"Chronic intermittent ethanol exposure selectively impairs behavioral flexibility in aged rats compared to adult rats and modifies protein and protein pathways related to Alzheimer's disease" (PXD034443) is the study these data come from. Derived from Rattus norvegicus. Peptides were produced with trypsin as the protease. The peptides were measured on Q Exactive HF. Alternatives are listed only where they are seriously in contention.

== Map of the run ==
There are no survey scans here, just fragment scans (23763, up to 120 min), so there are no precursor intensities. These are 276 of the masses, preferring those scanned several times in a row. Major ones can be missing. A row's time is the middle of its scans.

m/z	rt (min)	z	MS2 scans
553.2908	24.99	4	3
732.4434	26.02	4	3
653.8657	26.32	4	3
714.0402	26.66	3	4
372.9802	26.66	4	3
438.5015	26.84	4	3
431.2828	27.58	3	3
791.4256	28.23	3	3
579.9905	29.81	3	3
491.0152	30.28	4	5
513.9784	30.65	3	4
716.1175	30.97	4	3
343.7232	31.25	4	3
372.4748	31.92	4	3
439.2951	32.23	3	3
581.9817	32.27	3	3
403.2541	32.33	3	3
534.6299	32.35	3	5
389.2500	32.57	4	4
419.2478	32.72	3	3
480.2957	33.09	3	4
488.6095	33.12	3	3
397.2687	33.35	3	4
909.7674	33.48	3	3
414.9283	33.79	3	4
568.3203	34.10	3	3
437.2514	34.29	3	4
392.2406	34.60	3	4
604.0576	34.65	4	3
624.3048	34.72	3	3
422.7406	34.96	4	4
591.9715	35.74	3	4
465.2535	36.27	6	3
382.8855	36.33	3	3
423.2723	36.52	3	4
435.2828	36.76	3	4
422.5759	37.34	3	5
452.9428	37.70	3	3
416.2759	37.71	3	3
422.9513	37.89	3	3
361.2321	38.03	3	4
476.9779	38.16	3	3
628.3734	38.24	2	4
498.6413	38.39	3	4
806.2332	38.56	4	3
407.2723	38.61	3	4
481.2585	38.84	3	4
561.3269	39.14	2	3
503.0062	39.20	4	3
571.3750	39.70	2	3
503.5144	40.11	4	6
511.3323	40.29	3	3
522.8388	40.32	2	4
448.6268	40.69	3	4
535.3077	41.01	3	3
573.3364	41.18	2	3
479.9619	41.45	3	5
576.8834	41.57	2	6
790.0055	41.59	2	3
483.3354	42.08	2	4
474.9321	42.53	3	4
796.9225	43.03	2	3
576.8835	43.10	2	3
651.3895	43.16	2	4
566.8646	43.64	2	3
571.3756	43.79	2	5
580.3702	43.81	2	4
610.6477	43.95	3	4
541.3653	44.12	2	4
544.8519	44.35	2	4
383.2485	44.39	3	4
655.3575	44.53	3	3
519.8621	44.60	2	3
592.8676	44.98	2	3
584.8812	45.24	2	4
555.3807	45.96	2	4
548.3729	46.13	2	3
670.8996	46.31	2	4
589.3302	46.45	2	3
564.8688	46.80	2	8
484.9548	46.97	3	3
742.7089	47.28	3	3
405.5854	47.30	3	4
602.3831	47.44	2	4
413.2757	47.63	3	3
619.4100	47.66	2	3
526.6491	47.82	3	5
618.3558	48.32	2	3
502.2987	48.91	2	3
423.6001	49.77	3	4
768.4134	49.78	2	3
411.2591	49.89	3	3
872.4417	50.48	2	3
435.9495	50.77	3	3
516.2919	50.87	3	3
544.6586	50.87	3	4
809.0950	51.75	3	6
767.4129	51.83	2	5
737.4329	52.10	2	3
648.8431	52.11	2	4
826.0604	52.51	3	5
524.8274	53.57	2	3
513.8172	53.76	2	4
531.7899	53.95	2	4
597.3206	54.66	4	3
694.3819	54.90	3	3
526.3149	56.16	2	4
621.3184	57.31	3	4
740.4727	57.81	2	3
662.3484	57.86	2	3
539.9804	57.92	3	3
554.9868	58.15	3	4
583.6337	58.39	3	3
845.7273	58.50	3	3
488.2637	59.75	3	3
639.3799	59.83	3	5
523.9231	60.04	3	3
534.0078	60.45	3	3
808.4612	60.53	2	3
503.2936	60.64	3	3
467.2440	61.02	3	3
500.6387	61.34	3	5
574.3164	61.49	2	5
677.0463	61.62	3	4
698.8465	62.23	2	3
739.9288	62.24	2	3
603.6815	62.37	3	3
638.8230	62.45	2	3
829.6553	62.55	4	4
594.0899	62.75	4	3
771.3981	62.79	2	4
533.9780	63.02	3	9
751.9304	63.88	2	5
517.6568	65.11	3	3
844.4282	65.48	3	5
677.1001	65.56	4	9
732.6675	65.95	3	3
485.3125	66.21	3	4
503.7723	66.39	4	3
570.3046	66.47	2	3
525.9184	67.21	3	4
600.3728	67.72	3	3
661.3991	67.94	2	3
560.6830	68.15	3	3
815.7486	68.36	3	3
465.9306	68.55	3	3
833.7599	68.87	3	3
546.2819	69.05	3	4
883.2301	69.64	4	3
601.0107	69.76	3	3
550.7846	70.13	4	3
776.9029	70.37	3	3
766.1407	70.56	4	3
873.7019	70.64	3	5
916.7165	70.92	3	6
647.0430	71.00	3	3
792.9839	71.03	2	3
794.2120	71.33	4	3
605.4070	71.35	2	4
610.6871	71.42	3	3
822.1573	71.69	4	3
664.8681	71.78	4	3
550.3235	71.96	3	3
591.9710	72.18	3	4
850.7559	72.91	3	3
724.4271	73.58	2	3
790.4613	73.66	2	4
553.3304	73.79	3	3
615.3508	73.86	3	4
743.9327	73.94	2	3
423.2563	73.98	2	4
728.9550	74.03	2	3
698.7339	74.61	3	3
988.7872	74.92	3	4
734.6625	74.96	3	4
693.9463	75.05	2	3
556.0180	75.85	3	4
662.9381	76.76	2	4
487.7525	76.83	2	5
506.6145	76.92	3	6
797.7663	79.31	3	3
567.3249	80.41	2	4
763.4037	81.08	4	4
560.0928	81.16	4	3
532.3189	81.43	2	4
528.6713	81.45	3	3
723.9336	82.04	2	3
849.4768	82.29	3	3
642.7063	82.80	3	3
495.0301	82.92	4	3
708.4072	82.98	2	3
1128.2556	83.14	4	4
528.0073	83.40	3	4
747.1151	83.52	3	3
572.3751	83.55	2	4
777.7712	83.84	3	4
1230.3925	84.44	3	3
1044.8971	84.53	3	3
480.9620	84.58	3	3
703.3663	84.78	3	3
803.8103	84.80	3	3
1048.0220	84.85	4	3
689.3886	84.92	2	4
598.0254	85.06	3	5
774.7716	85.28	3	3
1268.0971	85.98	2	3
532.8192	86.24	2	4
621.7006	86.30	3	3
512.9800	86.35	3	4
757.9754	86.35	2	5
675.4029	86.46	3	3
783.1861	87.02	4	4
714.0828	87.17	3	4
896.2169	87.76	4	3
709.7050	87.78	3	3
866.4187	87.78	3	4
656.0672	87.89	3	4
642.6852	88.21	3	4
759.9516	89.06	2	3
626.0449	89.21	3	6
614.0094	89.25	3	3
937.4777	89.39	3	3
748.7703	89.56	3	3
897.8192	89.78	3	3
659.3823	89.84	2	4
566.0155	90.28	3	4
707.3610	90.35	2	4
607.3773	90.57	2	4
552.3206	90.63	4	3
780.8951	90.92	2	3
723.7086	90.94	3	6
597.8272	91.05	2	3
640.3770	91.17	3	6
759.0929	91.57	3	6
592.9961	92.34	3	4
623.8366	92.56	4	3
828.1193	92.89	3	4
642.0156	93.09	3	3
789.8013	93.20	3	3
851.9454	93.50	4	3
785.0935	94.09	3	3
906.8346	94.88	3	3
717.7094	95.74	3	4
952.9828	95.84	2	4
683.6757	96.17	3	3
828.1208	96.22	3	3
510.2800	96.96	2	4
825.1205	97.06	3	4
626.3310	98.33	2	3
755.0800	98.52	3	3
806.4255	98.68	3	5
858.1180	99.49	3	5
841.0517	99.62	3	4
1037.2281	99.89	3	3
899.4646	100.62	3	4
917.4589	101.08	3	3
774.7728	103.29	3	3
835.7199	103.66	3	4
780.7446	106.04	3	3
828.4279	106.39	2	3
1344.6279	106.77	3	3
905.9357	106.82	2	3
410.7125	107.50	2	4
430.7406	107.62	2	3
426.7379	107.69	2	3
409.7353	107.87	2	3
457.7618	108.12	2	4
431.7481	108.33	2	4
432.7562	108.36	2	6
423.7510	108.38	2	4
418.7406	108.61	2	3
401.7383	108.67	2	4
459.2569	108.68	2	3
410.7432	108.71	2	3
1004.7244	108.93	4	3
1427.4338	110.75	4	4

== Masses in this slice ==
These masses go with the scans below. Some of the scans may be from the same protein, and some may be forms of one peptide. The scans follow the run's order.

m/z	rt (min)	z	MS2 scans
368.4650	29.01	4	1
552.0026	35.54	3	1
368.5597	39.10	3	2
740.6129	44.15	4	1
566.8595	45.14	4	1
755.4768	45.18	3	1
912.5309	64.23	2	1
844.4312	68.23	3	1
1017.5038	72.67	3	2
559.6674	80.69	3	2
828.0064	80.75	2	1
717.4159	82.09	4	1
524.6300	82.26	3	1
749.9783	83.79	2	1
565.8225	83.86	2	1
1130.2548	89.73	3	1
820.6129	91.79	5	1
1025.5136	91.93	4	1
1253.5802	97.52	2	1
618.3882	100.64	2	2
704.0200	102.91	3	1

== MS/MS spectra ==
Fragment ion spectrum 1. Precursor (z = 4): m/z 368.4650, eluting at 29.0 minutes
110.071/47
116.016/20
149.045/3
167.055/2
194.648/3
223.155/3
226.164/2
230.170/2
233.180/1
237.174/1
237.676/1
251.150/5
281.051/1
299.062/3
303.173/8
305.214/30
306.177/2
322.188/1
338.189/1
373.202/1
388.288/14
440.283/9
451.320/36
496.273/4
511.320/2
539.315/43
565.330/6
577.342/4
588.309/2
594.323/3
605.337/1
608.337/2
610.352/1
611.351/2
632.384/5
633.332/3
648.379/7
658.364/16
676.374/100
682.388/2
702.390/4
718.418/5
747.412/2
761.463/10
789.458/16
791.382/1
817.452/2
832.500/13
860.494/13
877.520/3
Peak annotations: 451.320 -> y1; 226.164 -> y1(2+); 611.351 -> y2; 306.177 -> y2(2+); 682.388 -> y3; 539.315 -> b2; 676.374 -> b3; 789.458 -> b4; 860.494 -> b5; 594.323 -> y2-NH3; 658.364 -> b3-H2O; 511.320 -> a2; 648.379 -> a3; 761.463 -> a4; 832.500 -> a5; 223.155 -> int HL-CO; 251.150 -> int HL; 322.188 -> int HLA; 110.071 -> H immonium; 305.214 -> cleaved tag
Match: [TMTpro]-AYHLAC[Carbamidomethyl]K[TMTpro] - 0.98

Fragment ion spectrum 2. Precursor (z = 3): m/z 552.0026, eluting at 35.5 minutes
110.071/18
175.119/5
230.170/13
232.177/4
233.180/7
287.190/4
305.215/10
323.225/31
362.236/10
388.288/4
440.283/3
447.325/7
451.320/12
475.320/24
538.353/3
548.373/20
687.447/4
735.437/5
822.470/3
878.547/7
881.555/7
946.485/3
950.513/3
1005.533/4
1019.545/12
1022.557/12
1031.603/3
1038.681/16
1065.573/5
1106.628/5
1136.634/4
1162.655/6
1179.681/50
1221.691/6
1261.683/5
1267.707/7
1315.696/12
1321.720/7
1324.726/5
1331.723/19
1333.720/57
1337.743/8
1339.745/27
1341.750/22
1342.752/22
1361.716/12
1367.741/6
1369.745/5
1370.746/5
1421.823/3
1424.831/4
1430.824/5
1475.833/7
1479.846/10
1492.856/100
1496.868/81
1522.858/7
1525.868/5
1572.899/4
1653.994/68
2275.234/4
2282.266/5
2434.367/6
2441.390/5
Peak annotations: 451.320 -> y1; 548.373 -> y2; 1179.681 -> y7; 362.236 -> b1; 475.320 -> b2; 735.437 -> b4; 822.470 -> b5; 1106.628 -> b7; 687.447 -> y3-NH3; 1162.655 -> y7-NH3; 447.325 -> a2; 1653.994 -> precursor; 305.215 -> cleaved tag
Match: [TMTpro]-GIPYSQRPK[TMTpro] - 0.99

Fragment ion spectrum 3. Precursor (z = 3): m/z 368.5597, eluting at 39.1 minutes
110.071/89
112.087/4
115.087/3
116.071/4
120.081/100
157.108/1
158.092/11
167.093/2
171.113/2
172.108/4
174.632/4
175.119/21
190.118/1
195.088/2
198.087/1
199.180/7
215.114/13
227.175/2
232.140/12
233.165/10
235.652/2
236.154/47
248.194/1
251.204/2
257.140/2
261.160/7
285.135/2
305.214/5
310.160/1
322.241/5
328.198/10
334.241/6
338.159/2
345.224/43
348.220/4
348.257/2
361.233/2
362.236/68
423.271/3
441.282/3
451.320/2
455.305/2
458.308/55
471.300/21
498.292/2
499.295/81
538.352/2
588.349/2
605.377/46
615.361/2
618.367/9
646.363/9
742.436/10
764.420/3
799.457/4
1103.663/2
Peak annotations: 175.119 -> y1; 232.140 -> y2; 345.224 -> y3; 458.308 -> y4; 605.377 -> y5; 742.436 -> y6; 362.236 -> b1; 499.295 -> b2; 646.363 -> b3; 157.108 -> y1-H2O; 158.092 -> y1-NH3; 215.114 -> y2-NH3; 328.198 -> y3-NH3; 441.282 -> y4-NH3; 588.349 -> y5-NH3; 334.241 -> a1; 471.300 -> a2; 618.367 -> a3; 1103.663 -> precursor; 171.113 -> int LG; 199.180 -> int LL-CO; 227.175 -> int LL; 233.165 -> int FL-CO; 257.140 -> int HF-CO; 261.160 -> int FL; 285.135 -> int HF; 110.071 -> H immonium; 112.087 -> R-NH3 immonium; 120.081 -> F immonium; 305.214 -> cleaved tag
Match: [TMTpro]-GHFLLGR - 0.99

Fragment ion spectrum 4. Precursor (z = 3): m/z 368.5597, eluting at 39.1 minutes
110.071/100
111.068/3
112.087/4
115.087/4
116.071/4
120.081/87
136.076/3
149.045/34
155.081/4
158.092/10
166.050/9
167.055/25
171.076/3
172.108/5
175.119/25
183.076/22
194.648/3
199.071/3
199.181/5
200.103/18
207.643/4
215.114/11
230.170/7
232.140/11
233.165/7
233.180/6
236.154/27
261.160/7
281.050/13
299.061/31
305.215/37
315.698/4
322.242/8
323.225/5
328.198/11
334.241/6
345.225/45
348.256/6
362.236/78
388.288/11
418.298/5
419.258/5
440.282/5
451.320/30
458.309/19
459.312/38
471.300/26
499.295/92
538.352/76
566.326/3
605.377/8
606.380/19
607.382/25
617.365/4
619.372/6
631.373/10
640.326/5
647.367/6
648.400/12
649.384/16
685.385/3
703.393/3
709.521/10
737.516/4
Same precursor as scan 3 and at about the same time. Shared peaks include scan 3's b1, b2, y1, y2, y3, y4 and y5.
Peak annotations: 175.119 -> y1; 232.140 -> y2; 345.225 -> y3; 458.309 -> y4; 605.377 -> y5; 362.236 -> b1; 499.295 -> b2; 158.092 -> y1-NH3; 215.114 -> y2-NH3; 328.198 -> y3-NH3; 334.241 -> a1; 471.300 -> a2; 233.165 -> int FL-CO; 261.160 -> int FL; 110.071 -> H immonium; 112.087 -> R-NH3 immonium; 120.081 -> F immonium; 305.215 -> cleaved tag
Match: [TMTpro]-GHFLLGR - 0.99

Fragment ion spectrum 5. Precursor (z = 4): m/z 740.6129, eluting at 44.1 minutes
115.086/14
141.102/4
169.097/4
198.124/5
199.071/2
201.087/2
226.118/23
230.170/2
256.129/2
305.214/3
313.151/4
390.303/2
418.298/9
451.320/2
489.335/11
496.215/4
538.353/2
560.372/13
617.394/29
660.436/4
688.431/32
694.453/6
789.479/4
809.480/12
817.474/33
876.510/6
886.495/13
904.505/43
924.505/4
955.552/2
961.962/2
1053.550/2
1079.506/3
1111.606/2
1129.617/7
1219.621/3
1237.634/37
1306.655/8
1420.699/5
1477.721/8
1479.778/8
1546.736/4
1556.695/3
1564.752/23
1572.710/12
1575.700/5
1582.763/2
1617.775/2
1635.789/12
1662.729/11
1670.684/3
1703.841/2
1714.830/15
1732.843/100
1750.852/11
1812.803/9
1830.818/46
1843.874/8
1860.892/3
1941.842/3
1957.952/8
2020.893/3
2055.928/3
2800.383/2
Peak annotations: 451.320 -> y1; 538.353 -> y2; 694.453 -> y3; 809.480 -> y4; 924.505 -> y5; 1053.550 -> y6; 1237.634 -> y8; 1575.700 -> y11; 1662.729 -> y12; 1830.818 -> y14; 2055.928 -> y16; 418.298 -> b1; 489.335 -> b2; 560.372 -> b3; 617.394 -> b4; 688.431 -> b5; 817.474 -> b6; 904.505 -> b7; 1129.617 -> b9; 1219.621 -> y8-H2O; 1306.655 -> y9-H3PO4; 1420.699 -> y10-H3PO4; 1477.721 -> y11-H3PO4; 1564.752 -> y12-H3PO4; 1635.789 -> y13-H3PO4; 1732.843 -> y14-H3PO4; 1812.803 -> y14-H2O; 1860.892 -> y15-H3PO4; 1941.842 -> y15-NH3; 1957.952 -> y16-H3PO4; 886.495 -> b7-H2O; 1111.606 -> b9-H2O; 390.303 -> a1; 660.436 -> a5; 789.479 -> a6; 876.510 -> a7; 141.102 -> int PA-CO; 169.097 -> int PA; 198.124 -> int PQ-CO; 201.087 -> int AE; 226.118 -> int PQ; 256.129 -> int PAS; 313.151 -> int SPQ; 305.214 -> cleaved tag
Match: [TMTpro]-LAAGAESPQPASGNS[Phospho]PSEDDRSK[TMTpro] - 0.98

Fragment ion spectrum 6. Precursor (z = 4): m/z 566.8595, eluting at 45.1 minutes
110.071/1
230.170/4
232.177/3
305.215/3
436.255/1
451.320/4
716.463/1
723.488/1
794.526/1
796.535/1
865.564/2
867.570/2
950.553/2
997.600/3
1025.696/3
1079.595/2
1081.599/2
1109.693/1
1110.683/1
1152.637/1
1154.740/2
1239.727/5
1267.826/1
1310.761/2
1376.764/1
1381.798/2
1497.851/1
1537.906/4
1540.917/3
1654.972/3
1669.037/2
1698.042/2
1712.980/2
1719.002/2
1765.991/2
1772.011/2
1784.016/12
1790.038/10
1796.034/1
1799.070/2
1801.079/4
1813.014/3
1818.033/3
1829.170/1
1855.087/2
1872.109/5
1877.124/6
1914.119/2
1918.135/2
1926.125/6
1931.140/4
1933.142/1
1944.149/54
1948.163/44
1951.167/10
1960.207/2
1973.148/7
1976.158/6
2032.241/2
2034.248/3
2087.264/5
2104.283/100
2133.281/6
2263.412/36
Peak annotations: 451.320 -> y1; 1025.696 -> y4; 1154.740 -> y5; 1267.826 -> y6; 1829.170 -> y8; 436.255 -> b1; 997.600 -> b3; 1110.683 -> b4; 1239.727 -> b5; 1310.761 -> b6; 1381.798 -> b7; 305.215 -> cleaved tag
Match: [TMTpro]-MK[TMTpro]ELEAAK[TMTpro]K[TMTpro] - 0.90

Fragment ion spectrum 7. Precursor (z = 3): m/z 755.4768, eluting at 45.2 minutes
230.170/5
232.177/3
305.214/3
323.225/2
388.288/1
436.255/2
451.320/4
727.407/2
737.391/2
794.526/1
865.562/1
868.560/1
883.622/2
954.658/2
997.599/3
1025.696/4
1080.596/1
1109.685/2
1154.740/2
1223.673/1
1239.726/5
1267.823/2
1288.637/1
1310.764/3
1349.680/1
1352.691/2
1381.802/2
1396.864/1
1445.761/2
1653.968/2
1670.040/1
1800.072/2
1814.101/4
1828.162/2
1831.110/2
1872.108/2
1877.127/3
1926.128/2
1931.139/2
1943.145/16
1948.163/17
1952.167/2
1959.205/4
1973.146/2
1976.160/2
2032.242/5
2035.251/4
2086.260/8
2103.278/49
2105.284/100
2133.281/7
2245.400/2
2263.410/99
The same neutral mass as scan 6, at another charge and at about the same time. The peaks in common include that scan's b3, b5, b6, b7, y1, y4, y5 and y6.
Peak annotations: 451.320 -> y1; 883.622 -> y2; 954.658 -> y3; 1025.696 -> y4; 1154.740 -> y5; 1267.823 -> y6; 1396.864 -> y7; 436.255 -> b1; 868.560 -> b2; 997.599 -> b3; 1239.726 -> b5; 1310.764 -> b6; 1381.802 -> b7; 1814.101 -> b8; 305.214 -> cleaved tag
Match: [TMTpro]-MK[TMTpro]ELEAAK[TMTpro]K[TMTpro] - 0.90

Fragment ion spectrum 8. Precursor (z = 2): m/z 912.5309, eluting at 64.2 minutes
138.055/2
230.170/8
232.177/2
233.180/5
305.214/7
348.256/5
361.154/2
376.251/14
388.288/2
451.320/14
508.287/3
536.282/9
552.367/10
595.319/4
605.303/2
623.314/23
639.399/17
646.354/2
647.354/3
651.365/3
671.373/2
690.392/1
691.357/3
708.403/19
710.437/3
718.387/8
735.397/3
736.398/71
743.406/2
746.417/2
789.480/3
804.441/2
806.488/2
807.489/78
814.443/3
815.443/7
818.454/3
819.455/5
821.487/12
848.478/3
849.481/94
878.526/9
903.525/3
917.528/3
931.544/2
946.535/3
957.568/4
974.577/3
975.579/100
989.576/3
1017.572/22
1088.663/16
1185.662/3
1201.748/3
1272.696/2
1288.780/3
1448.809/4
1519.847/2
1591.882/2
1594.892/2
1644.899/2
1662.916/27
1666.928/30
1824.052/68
Peak annotations: 451.320 -> y1; 552.367 -> y2; 639.399 -> y3; 710.437 -> y4; 807.489 -> y5; 878.526 -> y6; 975.579 -> y7; 1088.663 -> y8; 1201.748 -> y9; 1288.780 -> y10; 1448.809 -> y11; 376.251 -> b1; 536.282 -> b2; 623.314 -> b3; 736.398 -> b4; 849.481 -> b5; 946.535 -> b6; 1017.572 -> b7; 1185.662 -> b9; 1272.696 -> b10; 789.480 -> y5-H2O; 957.568 -> y7-H2O; 605.303 -> b3-H2O; 718.387 -> b4-H2O; 348.256 -> a1; 508.287 -> a2; 595.319 -> a3; 708.403 -> a4; 821.487 -> a5; 989.576 -> a7; 903.525 -> precursor-H2O(2+); 1824.052 -> precursor; 361.154 -> int C[Carbamidomethyl]SL; 305.214 -> cleaved tag
Match: [TMTpro]-AC[Carbamidomethyl]SLLPAPASTK[TMTpro] - 0.99

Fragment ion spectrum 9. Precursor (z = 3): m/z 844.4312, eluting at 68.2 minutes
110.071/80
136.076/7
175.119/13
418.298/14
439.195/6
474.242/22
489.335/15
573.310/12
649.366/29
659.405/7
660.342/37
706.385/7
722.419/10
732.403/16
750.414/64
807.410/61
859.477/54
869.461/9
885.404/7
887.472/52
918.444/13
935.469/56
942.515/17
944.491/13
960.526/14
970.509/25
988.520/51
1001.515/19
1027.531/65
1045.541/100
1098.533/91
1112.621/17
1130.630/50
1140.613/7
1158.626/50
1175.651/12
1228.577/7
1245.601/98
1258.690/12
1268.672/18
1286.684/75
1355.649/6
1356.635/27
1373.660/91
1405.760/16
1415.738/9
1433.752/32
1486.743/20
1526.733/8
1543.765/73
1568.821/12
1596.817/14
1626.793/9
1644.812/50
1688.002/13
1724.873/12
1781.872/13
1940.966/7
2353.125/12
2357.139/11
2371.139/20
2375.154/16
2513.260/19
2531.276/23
Peak annotations: 175.119 -> y1; 474.242 -> y4; 573.310 -> y5; 660.342 -> y6; 807.410 -> y7; 935.469 -> y8; 1098.533 -> y9; 1245.601 -> y10; 1373.660 -> y11; 1486.743 -> y12; 1543.765 -> y13; 1644.812 -> y14; 1781.872 -> y15; 418.298 -> b1; 489.335 -> b2; 649.366 -> b3; 750.414 -> b4; 887.472 -> b5; 988.520 -> b6; 1045.541 -> b7; 1158.626 -> b8; 1286.684 -> b9; 1433.752 -> b10; 1596.817 -> b11; 1724.873 -> b12; 918.444 -> y8-NH3; 1228.577 -> y10-NH3; 1355.649 -> y11-H2O; 1356.635 -> y11-NH3; 1526.733 -> y13-NH3; 1626.793 -> y14-H2O; 732.403 -> b4-H2O; 869.461 -> b5-H2O; 970.509 -> b6-H2O; 1027.531 -> b7-H2O; 1140.613 -> b8-H2O; 1268.672 -> b9-H2O; 1415.738 -> b10-H2O; 1940.966 -> b14-H2O; 722.419 -> a4; 859.477 -> a5; 960.526 -> a6; 1130.630 -> a8; 1258.690 -> a9; 1405.760 -> a10; 1568.821 -> a11; 2531.276 -> precursor; 439.195 -> int QFY; 110.071 -> H immonium; 136.076 -> Y immonium
Match: [TMTpro]-LAC[Carbamidomethyl]THTGIQFYQFSVGNQR - 0.99

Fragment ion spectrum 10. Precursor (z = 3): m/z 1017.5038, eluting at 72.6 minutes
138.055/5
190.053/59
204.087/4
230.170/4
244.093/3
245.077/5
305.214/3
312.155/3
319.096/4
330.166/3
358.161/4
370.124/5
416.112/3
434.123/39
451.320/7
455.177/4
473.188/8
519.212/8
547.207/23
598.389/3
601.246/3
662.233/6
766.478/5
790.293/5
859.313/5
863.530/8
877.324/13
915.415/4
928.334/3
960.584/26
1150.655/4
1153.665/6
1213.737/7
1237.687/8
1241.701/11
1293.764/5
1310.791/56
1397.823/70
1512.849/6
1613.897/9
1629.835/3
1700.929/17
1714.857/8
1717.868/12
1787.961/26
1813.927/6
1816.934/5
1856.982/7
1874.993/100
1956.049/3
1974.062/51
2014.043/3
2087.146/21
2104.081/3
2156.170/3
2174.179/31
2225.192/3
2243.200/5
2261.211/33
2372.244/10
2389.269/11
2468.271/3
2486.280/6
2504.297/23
Peak annotations: 451.320 -> y1; 598.389 -> y2; 766.478 -> y4; 863.530 -> y5; 960.584 -> y6; 1213.737 -> y8; 1310.791 -> y9; 1397.823 -> y10; 1512.849 -> y11; 1613.897 -> y12; 1700.929 -> y13; 1787.961 -> y14; 1874.993 -> y15; 1974.062 -> y16; 2087.146 -> y17; 2174.179 -> y18; 2261.211 -> y19; 2389.269 -> y20; 2504.297 -> y21; 190.053 -> b1; 319.096 -> b2; 434.123 -> b3; 547.207 -> b4; 662.233 -> b5; 790.293 -> b6; 877.324 -> b7; 1293.764 -> y9-NH3; 1856.982 -> y15-H2O; 1956.049 -> y16-H2O; 2156.170 -> y18-H2O; 2243.200 -> y19-H2O; 2372.244 -> y20-NH3; 2486.280 -> y21-H2O; 370.124 -> b3-CH4SO; 416.112 -> b3-H2O; 859.313 -> b7-H2O; 519.212 -> a4; 244.093 -> int DQ; 245.077 -> int ED; 358.161 -> int EDI; 473.188 -> int EDID; 305.214 -> cleaved tag
Match: [Acetyl]-M[Oxidation]EDIDQSSLVSSSTDSPPRPPPAFK[TMTpro] - 0.99

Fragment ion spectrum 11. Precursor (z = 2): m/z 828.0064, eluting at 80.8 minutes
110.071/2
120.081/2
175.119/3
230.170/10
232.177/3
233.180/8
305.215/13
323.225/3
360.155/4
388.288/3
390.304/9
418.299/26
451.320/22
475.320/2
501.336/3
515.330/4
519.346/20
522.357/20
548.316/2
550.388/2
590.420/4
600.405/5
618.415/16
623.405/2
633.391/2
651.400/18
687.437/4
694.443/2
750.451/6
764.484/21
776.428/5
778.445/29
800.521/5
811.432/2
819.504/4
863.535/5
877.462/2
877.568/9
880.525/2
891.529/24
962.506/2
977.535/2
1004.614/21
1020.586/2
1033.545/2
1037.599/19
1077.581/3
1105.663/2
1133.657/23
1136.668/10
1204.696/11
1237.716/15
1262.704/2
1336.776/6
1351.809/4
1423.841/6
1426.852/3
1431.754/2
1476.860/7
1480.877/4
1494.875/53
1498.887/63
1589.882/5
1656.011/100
Peak annotations: 451.320 -> y1; 522.357 -> y2; 651.400 -> y3; 764.484 -> y4; 877.568 -> y5; 1037.599 -> y6; 1136.668 -> y7; 1237.716 -> y8; 418.299 -> b1; 519.346 -> b2; 618.415 -> b3; 778.445 -> b4; 891.529 -> b5; 1004.614 -> b6; 1133.657 -> b7; 1204.696 -> b8; 633.391 -> y3-H2O; 501.336 -> b2-H2O; 600.405 -> b3-H2O; 390.304 -> a1; 590.420 -> a3; 750.451 -> a4; 863.535 -> a5; 1105.663 -> a7; 305.215 -> cleaved tag
Match: [TMTpro]-LTVC[Carbamidomethyl]ILEAK[TMTpro] - 0.99
Apparently also in the isolation window: [TMTpro]-GWIDWAATK[TMTpro], charge 2, m/z 828.47; its peaks: 548.316 -> b2; 623.405 -> y3; 694.443 -> y4; 776.428 -> b4; 880.525 -> y5; 962.506 -> b5; 1033.545 -> b6

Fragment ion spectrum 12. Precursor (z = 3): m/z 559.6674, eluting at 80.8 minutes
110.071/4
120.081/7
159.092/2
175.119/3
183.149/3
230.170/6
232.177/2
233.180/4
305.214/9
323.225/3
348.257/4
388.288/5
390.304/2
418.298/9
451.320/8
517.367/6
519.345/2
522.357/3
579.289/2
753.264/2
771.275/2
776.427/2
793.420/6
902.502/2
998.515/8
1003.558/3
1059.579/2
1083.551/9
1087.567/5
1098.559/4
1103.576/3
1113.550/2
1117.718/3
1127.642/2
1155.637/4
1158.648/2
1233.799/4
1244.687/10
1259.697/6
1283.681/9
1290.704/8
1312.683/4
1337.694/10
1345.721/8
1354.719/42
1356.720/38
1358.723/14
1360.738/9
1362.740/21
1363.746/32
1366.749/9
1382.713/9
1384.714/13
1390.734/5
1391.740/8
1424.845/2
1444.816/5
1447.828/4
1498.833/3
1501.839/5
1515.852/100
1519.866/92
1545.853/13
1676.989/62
Peak annotations: 451.320 -> y1; 522.357 -> y2; 1059.579 -> y6; 1158.648 -> y7; 1259.697 -> y8; 418.298 -> b1; 519.345 -> b2; 1155.637 -> b7; 390.304 -> a1; 1127.642 -> a7; 1676.989 -> precursor; 305.214 -> cleaved tag
Match: [TMTpro]-LTVC[Carbamidomethyl]ILEAK[TMTpro] and a sodium ion in place of a proton (+21.982 Da), position not fixed by the fragments - 0.35

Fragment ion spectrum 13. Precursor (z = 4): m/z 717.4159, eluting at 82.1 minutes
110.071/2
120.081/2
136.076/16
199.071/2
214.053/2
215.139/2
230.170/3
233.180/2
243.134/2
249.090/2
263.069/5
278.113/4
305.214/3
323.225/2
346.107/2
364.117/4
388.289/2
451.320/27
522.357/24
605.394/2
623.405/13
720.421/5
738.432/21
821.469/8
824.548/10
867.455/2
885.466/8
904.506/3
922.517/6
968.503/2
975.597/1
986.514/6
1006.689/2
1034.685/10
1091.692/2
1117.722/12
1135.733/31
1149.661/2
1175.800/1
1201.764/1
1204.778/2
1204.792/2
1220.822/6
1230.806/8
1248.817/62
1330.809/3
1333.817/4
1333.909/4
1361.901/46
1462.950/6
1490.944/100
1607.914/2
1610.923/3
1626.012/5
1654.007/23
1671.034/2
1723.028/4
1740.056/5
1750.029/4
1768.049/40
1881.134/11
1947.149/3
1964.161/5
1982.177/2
Peak annotations: 451.320 -> y1; 522.357 -> y2; 623.405 -> y3; 738.432 -> y4; 885.466 -> y5; 986.514 -> y6; 824.548 -> b2; 1034.685 -> b4; 1135.733 -> b5; 1248.817 -> b6; 1361.901 -> b7; 1490.944 -> b8; 1654.007 -> b9; 1768.049 -> b10; 1881.134 -> b11; 1982.177 -> b12; 605.394 -> y3-H2O; 720.421 -> y4-H2O; 821.469 -> y5-CH4SO; 867.455 -> y5-H2O; 922.517 -> y6-CH4SO; 968.503 -> y6-H2O; 1117.722 -> b5-H2O; 1230.806 -> b6-H2O; 1750.029 -> b10-H2O; 1964.161 -> b12-H2O; 1006.689 -> a4; 1220.822 -> a6; 1333.909 -> a7; 1462.950 -> a8; 1626.012 -> a9; 1740.056 -> a10; 215.139 -> int LT; 243.134 -> int LE; 249.090 -> int TM[Oxidation]; 263.069 -> int M[Oxidation]D; 278.113 -> int YN; 346.107 -> int TM[Oxidation]D-H2O; 364.117 -> int TM[Oxidation]D; 136.076 -> Y immonium; 305.214 -> cleaved tag
Match: [TMTpro]-SK[TMTpro]PLTLLEYNLTM[Oxidation]DTAK[TMTpro] - 0.99

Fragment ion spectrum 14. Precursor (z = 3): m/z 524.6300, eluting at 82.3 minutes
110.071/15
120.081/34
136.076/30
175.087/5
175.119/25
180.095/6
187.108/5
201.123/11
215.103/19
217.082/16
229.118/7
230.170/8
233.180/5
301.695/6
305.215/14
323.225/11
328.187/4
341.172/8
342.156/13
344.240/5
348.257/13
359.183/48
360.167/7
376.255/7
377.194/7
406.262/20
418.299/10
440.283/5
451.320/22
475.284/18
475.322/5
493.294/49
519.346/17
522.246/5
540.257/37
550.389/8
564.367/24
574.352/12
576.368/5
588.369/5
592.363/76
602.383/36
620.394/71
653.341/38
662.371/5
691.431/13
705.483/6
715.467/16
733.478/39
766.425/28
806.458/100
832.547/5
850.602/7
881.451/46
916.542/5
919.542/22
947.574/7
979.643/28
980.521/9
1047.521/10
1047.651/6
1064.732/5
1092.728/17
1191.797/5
Peak annotations: 175.119 -> y1; 377.194 -> y2; 540.257 -> y3; 653.341 -> y4; 766.425 -> y5; 881.451 -> y6; 980.521 -> y7; 406.262 -> b1; 493.294 -> b2; 592.363 -> b3; 691.431 -> b4; 806.458 -> b5; 919.542 -> b6; 359.183 -> y2-H2O; 360.167 -> y2-NH3; 522.246 -> y3-H2O; 475.284 -> b2-H2O; 574.352 -> b3-H2O; 564.367 -> a3; 187.108 -> int SV; 201.123 -> int DL-CO; 215.103 -> int VD; 229.118 -> int DL; 328.187 -> int VDL; 136.076 -> Y immonium; 305.215 -> cleaved tag
Match: [TMTpro]-TSVVDLLYW[Oxidation]R - 0.90

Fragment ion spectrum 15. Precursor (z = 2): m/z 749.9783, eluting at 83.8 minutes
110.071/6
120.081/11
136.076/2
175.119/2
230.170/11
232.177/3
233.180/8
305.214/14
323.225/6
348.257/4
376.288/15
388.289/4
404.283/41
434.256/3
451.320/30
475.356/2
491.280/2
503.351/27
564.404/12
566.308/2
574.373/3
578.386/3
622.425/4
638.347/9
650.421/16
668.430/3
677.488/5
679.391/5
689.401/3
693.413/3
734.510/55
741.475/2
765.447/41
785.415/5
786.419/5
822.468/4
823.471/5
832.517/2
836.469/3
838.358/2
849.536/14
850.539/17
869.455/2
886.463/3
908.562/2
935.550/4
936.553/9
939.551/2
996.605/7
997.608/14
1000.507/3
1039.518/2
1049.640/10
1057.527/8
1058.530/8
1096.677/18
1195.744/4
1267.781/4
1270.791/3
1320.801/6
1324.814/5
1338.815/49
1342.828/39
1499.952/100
Peak annotations: 451.320 -> y1; 564.404 -> y2; 677.488 -> y3; 734.510 -> y4; 849.536 -> y5; 996.605 -> y6; 404.283 -> b1; 503.351 -> b2; 650.421 -> b3; 765.447 -> b4; 822.468 -> b5; 935.550 -> b6; 832.517 -> y5-NH3; 376.288 -> a1; 475.356 -> a2; 622.425 -> a3; 120.081 -> F immonium; 305.214 -> cleaved tag
Match: [TMTpro]-VVFN[Deamidated]GLLK[TMTpro] - 0.99

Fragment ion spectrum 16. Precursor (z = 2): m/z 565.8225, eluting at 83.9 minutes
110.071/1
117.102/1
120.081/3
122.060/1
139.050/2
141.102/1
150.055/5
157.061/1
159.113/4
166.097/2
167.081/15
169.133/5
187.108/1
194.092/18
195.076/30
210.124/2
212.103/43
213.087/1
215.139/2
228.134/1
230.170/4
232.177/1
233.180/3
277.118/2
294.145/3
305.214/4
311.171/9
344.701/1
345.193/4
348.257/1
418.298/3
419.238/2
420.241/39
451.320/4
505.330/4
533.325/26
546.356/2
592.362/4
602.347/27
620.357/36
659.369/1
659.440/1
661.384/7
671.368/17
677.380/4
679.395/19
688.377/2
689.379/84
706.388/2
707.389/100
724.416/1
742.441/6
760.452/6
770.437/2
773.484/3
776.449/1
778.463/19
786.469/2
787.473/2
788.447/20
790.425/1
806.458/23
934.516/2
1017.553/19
Peak annotations: no assignments
Match: no confident match

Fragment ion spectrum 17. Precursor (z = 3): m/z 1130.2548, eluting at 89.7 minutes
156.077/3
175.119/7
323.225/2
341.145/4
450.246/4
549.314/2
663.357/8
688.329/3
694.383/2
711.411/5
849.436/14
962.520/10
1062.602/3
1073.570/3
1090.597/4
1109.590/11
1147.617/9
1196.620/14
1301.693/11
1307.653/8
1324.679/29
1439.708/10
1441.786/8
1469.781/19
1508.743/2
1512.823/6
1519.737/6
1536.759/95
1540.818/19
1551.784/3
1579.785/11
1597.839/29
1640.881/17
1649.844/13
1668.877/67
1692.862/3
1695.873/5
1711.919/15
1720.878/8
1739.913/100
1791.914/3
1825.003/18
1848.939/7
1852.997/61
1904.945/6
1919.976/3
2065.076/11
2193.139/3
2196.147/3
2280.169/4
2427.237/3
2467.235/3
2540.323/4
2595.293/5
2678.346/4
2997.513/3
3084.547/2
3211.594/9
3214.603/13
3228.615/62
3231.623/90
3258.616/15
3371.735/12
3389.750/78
Peak annotations: 175.119 -> y1; 450.246 -> y3; 549.314 -> y4; 663.357 -> y5; 849.436 -> y6; 1109.590 -> y8; 1196.620 -> y9; 1324.679 -> y10; 1439.708 -> y11; 1536.759 -> y12; 1649.844 -> y13; 1720.878 -> y14; 1791.914 -> y15; 1848.939 -> y16; 1919.976 -> y17; 2678.346 -> y27; 2997.513 -> y29; 711.411 -> b3; 1090.597 -> b8; 1147.617 -> b9; 1301.693 -> b11; 1469.781 -> b13; 1540.818 -> b14; 1597.839 -> b15; 1668.877 -> b16; 1739.913 -> b17; 1852.997 -> b18; 2065.076 -> b20; 2193.139 -> b21; 2280.169 -> b22; 2427.237 -> b23; 2540.323 -> b24; 1307.653 -> y10-NH3; 1519.737 -> y12-NH3; 694.383 -> b3-NH3; 1073.570 -> b8-NH3; 1062.602 -> a8; 1441.786 -> a13; 1512.823 -> a14; 1640.881 -> a16; 1711.919 -> a17; 1825.003 -> a18; 341.145 -> int PDQ; 688.329 -> int PDQSFL
Match: [TMTpro]-SYRPGPGAGPGPAAGAALPDQSFLWNVFQR - 0.99

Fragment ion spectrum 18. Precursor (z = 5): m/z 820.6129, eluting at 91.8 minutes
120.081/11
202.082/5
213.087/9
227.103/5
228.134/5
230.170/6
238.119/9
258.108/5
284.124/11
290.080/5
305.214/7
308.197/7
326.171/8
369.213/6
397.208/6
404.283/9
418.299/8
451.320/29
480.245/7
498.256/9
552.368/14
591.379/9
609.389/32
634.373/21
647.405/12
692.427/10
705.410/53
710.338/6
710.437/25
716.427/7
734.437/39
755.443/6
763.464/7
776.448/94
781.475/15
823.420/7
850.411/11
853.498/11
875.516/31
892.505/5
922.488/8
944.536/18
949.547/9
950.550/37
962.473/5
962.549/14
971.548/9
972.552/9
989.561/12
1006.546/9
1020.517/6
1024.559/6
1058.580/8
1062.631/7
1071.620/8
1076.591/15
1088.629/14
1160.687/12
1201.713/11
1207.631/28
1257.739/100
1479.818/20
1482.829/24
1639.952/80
Peak annotations: 451.320 -> y1; 552.368 -> y2; 609.389 -> y3; 710.437 -> y4; 781.475 -> y5; 1024.559 -> y7; 404.283 -> b1; 634.373 -> b3; 705.410 -> b4; 776.448 -> b5; 875.516 -> b6; 962.549 -> b7; 1076.591 -> b8; 1207.631 -> b9; 591.379 -> y3-H2O; 692.427 -> y4-H2O; 763.464 -> y5-H2O; 892.505 -> y6-H2O; 1006.546 -> y7-H2O; 944.536 -> b7-H2O; 1058.580 -> b8-H2O; 202.082 -> int SN; 213.087 -> int PD; 227.103 -> int PE; 228.134 -> int VQ; 258.108 -> int QE; 284.124 -> int PEG; 290.080 -> int C[Carbamidomethyl]E; 326.171 -> int PDL; 369.213 -> int GLTP; 397.208 -> int PEGL; 498.256 -> int PEGLT; 305.214 -> cleaved tag
Match: [TMTpro]-VTEAAVSNMPEGLTPDLVQEAC[Carbamidomethyl]ESELNEATGTK[TMTpro] - 0.90

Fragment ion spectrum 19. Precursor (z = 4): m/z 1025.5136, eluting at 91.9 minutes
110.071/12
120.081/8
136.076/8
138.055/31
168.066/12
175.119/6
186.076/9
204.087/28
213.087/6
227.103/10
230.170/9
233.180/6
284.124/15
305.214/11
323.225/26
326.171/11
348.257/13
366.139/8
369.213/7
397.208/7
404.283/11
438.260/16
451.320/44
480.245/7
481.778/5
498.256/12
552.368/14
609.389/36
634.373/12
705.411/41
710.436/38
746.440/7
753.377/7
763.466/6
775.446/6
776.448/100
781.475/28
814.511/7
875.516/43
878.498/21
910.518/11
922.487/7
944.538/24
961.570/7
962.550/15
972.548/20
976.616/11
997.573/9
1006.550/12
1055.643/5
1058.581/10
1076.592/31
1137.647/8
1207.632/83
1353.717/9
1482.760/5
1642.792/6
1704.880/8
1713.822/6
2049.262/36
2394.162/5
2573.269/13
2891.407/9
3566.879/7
Same neutral mass as scan 18, at another charge and at about the same time. The peaks in common include that scan's b7, b8, b9, y1, y2, y3, y4 and y5.
Peak annotations: 451.320 -> y1; 552.368 -> y2; 609.389 -> y3; 710.436 -> y4; 781.475 -> y5; 910.518 -> y6; 1137.647 -> y8; 1353.717 -> y10; 1482.760 -> y11; 1642.792 -> y12; 1713.822 -> y13; 404.283 -> b1; 634.373 -> b3; 705.411 -> b4; 776.448 -> b5; 875.516 -> b6; 962.550 -> b7; 1076.592 -> b8; 1207.632 -> b9; 1704.880 -> b14; 763.466 -> y5-H2O; 1006.550 -> y7-H2O; 944.538 -> b7-H2O; 1058.581 -> b8-H2O; 213.087 -> int PD; 227.103 -> int PE; 284.124 -> int PEG; 326.171 -> int PDL; 369.213 -> int GLTP; 397.208 -> int PEGL; 498.256 -> int PEGLT; 305.214 -> cleaved tag
Match: [TMTpro]-VTEAAVSNMPEGLTPDLVQEAC[Carbamidomethyl]ESELNEATGTK[TMTpro] - 0.99

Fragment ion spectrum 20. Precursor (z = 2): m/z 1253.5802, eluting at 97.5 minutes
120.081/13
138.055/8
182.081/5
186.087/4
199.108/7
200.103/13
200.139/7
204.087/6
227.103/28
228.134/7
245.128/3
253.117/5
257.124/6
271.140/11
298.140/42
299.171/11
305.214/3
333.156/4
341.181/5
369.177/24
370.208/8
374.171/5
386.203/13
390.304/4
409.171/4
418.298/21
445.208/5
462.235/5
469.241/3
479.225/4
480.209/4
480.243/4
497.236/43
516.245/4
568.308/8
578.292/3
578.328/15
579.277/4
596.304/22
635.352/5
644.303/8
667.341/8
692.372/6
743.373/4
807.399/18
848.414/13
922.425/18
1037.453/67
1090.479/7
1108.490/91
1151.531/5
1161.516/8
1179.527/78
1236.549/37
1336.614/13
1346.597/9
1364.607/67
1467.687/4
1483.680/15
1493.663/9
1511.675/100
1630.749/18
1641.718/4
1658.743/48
Peak annotations: 182.081 -> y1; 253.117 -> y2; 480.243 -> y4; 848.414 -> y8; 418.298 -> b1; 578.328 -> b2; 635.352 -> b3; 692.372 -> b4; 807.399 -> b5; 922.425 -> b6; 1037.453 -> b7; 1108.490 -> b8; 1179.527 -> b9; 1236.549 -> b10; 1364.607 -> b11; 1511.675 -> b12; 1658.743 -> b13; 462.235 -> y4-H2O; 1090.479 -> b8-H2O; 1161.516 -> b9-H2O; 1346.597 -> b11-H2O; 1493.663 -> b12-H2O; 1641.718 -> b13-NH3; 390.304 -> a1; 1151.531 -> a9; 1336.614 -> a11; 1483.680 -> a12; 1630.749 -> a13; 186.087 -> int GQ; 199.108 -> int PE-CO; 200.103 -> int AQ; 200.139 -> int QV-CO; 227.103 -> int PE; 228.134 -> int QV; 245.128 -> int FP; 257.124 -> int AGQ; 271.140 -> int AAQ; 298.140 -> int PEA; 299.171 -> int AQV; 333.156 -> int GQF; 369.177 -> int PEAA; 370.208 -> int AAQV; 374.171 -> int FPE; 445.208 -> int FPEA; 497.236 -> int PEAAQ; 596.304 -> int PEAAQV; 120.081 -> F immonium; 305.214 -> cleaved tag
Match: [TMTpro]-LC[Carbamidomethyl]GGDDDAAGQFFPEAAQVAY - 0.99

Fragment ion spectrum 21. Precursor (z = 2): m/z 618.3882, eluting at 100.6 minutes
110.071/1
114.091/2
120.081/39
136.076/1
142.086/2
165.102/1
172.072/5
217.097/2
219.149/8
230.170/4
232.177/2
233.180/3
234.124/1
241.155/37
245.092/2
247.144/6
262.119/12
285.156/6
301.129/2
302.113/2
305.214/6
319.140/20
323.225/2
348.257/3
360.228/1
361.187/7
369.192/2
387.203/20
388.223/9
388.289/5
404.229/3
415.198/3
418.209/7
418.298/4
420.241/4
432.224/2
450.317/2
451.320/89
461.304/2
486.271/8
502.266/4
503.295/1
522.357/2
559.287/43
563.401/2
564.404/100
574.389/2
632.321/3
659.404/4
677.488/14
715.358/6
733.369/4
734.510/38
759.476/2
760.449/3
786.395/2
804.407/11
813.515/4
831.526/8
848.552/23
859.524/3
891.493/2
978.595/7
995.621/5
Compared with scan 15, the neutral mass is about 263.18 Da lighter. Recurring here: scan 15's y1, y2, y3 and y4. Moved by the same mass: scan 15's b4 to 502.266, b5 to 559.287.
Peak annotations: 451.320 -> y1; 564.404 -> y2; 677.488 -> y3; 734.510 -> y4; 848.552 -> y5; 995.621 -> y6; 142.086 -> b1; 241.155 -> b2; 388.223 -> b3; 502.266 -> b4; 559.287 -> b5; 831.526 -> y5-NH3; 978.595 -> y6-NH3; 114.091 -> a1; 360.228 -> a3; 172.072 -> int NG; 219.149 -> int VF-CO; 234.124 -> int FN-CO; 247.144 -> int VF; 262.119 -> int FN; 285.156 -> int NGL; 319.140 -> int FNG; 361.187 -> int VFN; 418.209 -> int VFNG; 432.224 -> int FNGL; 120.081 -> F immonium; 305.214 -> cleaved tag
Match: [Acetyl]-VVFNGLLK[TMTpro] - 0.99

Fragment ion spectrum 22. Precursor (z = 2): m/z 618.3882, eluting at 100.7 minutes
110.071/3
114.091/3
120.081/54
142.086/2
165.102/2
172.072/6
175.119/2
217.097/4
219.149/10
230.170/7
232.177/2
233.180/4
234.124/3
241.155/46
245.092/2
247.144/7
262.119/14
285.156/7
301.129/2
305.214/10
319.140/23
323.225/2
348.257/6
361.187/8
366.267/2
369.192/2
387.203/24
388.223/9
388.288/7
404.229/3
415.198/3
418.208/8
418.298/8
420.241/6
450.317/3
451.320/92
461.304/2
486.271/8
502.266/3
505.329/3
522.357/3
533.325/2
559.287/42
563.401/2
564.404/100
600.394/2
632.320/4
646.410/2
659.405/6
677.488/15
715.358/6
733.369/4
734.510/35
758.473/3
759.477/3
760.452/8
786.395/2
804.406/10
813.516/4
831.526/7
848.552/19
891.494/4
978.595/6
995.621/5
Same precursor as scan 21 and at about the same time. The peaks in common include scan 21's b4, b5, y1, y2, y3, y4, y5 and y6.
Peak annotations: 451.320 -> y1; 564.404 -> y2; 677.488 -> y3; 734.510 -> y4; 848.552 -> y5; 995.621 -> y6; 142.086 -> b1; 241.155 -> b2; 388.223 -> b3; 502.266 -> b4; 559.287 -> b5; 831.526 -> y5-NH3; 978.595 -> y6-NH3; 114.091 -> a1; 172.072 -> int NG; 219.149 -> int VF-CO; 234.124 -> int FN-CO; 247.144 -> int VF; 262.119 -> int FN; 285.156 -> int NGL; 319.140 -> int FNG; 361.187 -> int VFN; 418.208 -> int VFNG; 120.081 -> F immonium; 305.214 -> cleaved tag
Match: [Acetyl]-VVFNGLLK[TMTpro] - 0.99

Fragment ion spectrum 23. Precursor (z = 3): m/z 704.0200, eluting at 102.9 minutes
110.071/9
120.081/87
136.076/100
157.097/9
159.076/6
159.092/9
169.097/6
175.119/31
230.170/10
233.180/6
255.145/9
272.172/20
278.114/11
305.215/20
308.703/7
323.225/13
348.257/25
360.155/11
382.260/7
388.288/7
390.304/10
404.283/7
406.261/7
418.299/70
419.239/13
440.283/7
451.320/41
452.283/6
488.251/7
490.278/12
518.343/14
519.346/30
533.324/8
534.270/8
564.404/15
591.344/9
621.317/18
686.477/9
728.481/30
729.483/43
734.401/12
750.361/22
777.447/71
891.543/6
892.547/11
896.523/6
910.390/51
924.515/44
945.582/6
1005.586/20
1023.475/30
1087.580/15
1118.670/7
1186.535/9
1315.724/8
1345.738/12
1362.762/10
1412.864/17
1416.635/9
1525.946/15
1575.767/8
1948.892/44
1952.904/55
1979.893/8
Peak annotations: 175.119 -> y1; 272.172 -> y2; 419.239 -> y3; 490.278 -> y4; 621.317 -> y5; 750.361 -> y6; 910.390 -> y7; 1023.475 -> y8; 1186.535 -> y9; 418.299 -> b1; 777.447 -> b4; 924.515 -> b5; 1087.580 -> b6; 255.145 -> y2-NH3; 390.304 -> a1; 896.523 -> a5; 360.155 -> int PFD; 120.081 -> F immonium; 136.076 -> Y immonium; 305.215 -> cleaved tag
Match: [TMTpro]-IPFDFYLC[Carbamidomethyl]EMAFPR - 0.99

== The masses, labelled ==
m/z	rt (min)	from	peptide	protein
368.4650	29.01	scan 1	[TMTpro]-AYHLAC[Carbamidomethyl]K[TMTpro]	Pacsin1
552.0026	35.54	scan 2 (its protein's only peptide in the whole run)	[TMTpro]-GIPYSQRPK[TMTpro]	Plxna3 (rests on one peptide)
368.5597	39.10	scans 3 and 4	[TMTpro]-GHFLLGR	Rmdn3
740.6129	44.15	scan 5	[TMTpro]-LAAGAESPQPASGNS[Phospho]PSEDDRSK[TMTpro]	Prkce
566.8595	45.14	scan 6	[TMTpro]-MK[TMTpro]ELEAAK[TMTpro]K[TMTpro]	Pacsin1
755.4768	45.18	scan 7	[TMTpro]-MK[TMTpro]ELEAAK[TMTpro]K[TMTpro]	Pacsin1
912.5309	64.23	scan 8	[TMTpro]-AC[Carbamidomethyl]SLLPAPASTK[TMTpro]	Psap
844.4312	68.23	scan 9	[TMTpro]-LAC[Carbamidomethyl]THTGIQFYQFSVGNQR	Wdr7
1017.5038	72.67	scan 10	[Acetyl]-M[Oxidation]EDIDQSSLVSSSTDSPPRPPPAFK[TMTpro]	Rtn4
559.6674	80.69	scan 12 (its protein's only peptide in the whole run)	[TMTpro]-LTVC[Carbamidomethyl]ILEAK[TMTpro] with a sodium ion in place of a proton (+21.982 Da); the site is not settled (only a guess)	Syt2, if the peptide is right (rests on one peptide)
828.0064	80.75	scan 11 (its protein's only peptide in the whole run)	[TMTpro]-LTVC[Carbamidomethyl]ILEAK[TMTpro]	Syt2 (rests on one peptide)
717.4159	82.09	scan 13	[TMTpro]-SK[TMTpro]PLTLLEYNLTM[Oxidation]DTAK[TMTpro]	Wdr7
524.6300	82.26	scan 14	[TMTpro]-TSVVDLLYW[Oxidation]R	Rtn4
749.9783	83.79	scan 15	[TMTpro]-VVFN[Deamidated]GLLK[TMTpro]	Prkce
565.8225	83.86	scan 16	no label	-
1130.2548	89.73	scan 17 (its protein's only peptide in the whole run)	[TMTpro]-SYRPGPGAGPGPAAGAALPDQSFLWNVFQR	Pdcd6 (rests on one peptide)
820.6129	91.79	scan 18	[TMTpro]-VTEAAVSNMPEGLTPDLVQEAC[Carbamidomethyl]ESELNEATGTK[TMTpro]	Rtn4
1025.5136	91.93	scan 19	[TMTpro]-VTEAAVSNMPEGLTPDLVQEAC[Carbamidomethyl]ESELNEATGTK[TMTpro]	Rtn4
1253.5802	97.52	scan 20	[TMTpro]-LC[Carbamidomethyl]GGDDDAAGQFFPEAAQVAY	Anxa6
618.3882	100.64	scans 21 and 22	[Acetyl]-VVFNGLLK[TMTpro]	Prkce
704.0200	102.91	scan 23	[TMTpro]-IPFDFYLC[Carbamidomethyl]EMAFPR	Ilf2

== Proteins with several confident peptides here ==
- Scans 1, 6 and 7: 2 peptides of Protein kinase C and casein kinase substrate in neurons protein 1 (Pacsin1, Q9Z0W5). These scans cover residues 147-162 of its 441 residues.
- Scans 5, 15, 21 and 22: 2 peptides of Protein kinase C epsilon type (Prkce, P09216). These scans cover residues 2-9 and 323-345 of its 737 residues.
- Scans 9 and 13: 2 peptides of WD repeat-containing protein 7 (Wdr7, Q9ERH3). These scans cover residues 107-125 and 785-801 of its 1488 residues.
- Scans 10, 14, 18 and 19: 3 peptides of Reticulon-4 (Rtn4, Q9JK11). These scans cover residues 1-25, 515-547 and 974-983 of its 1163 residues.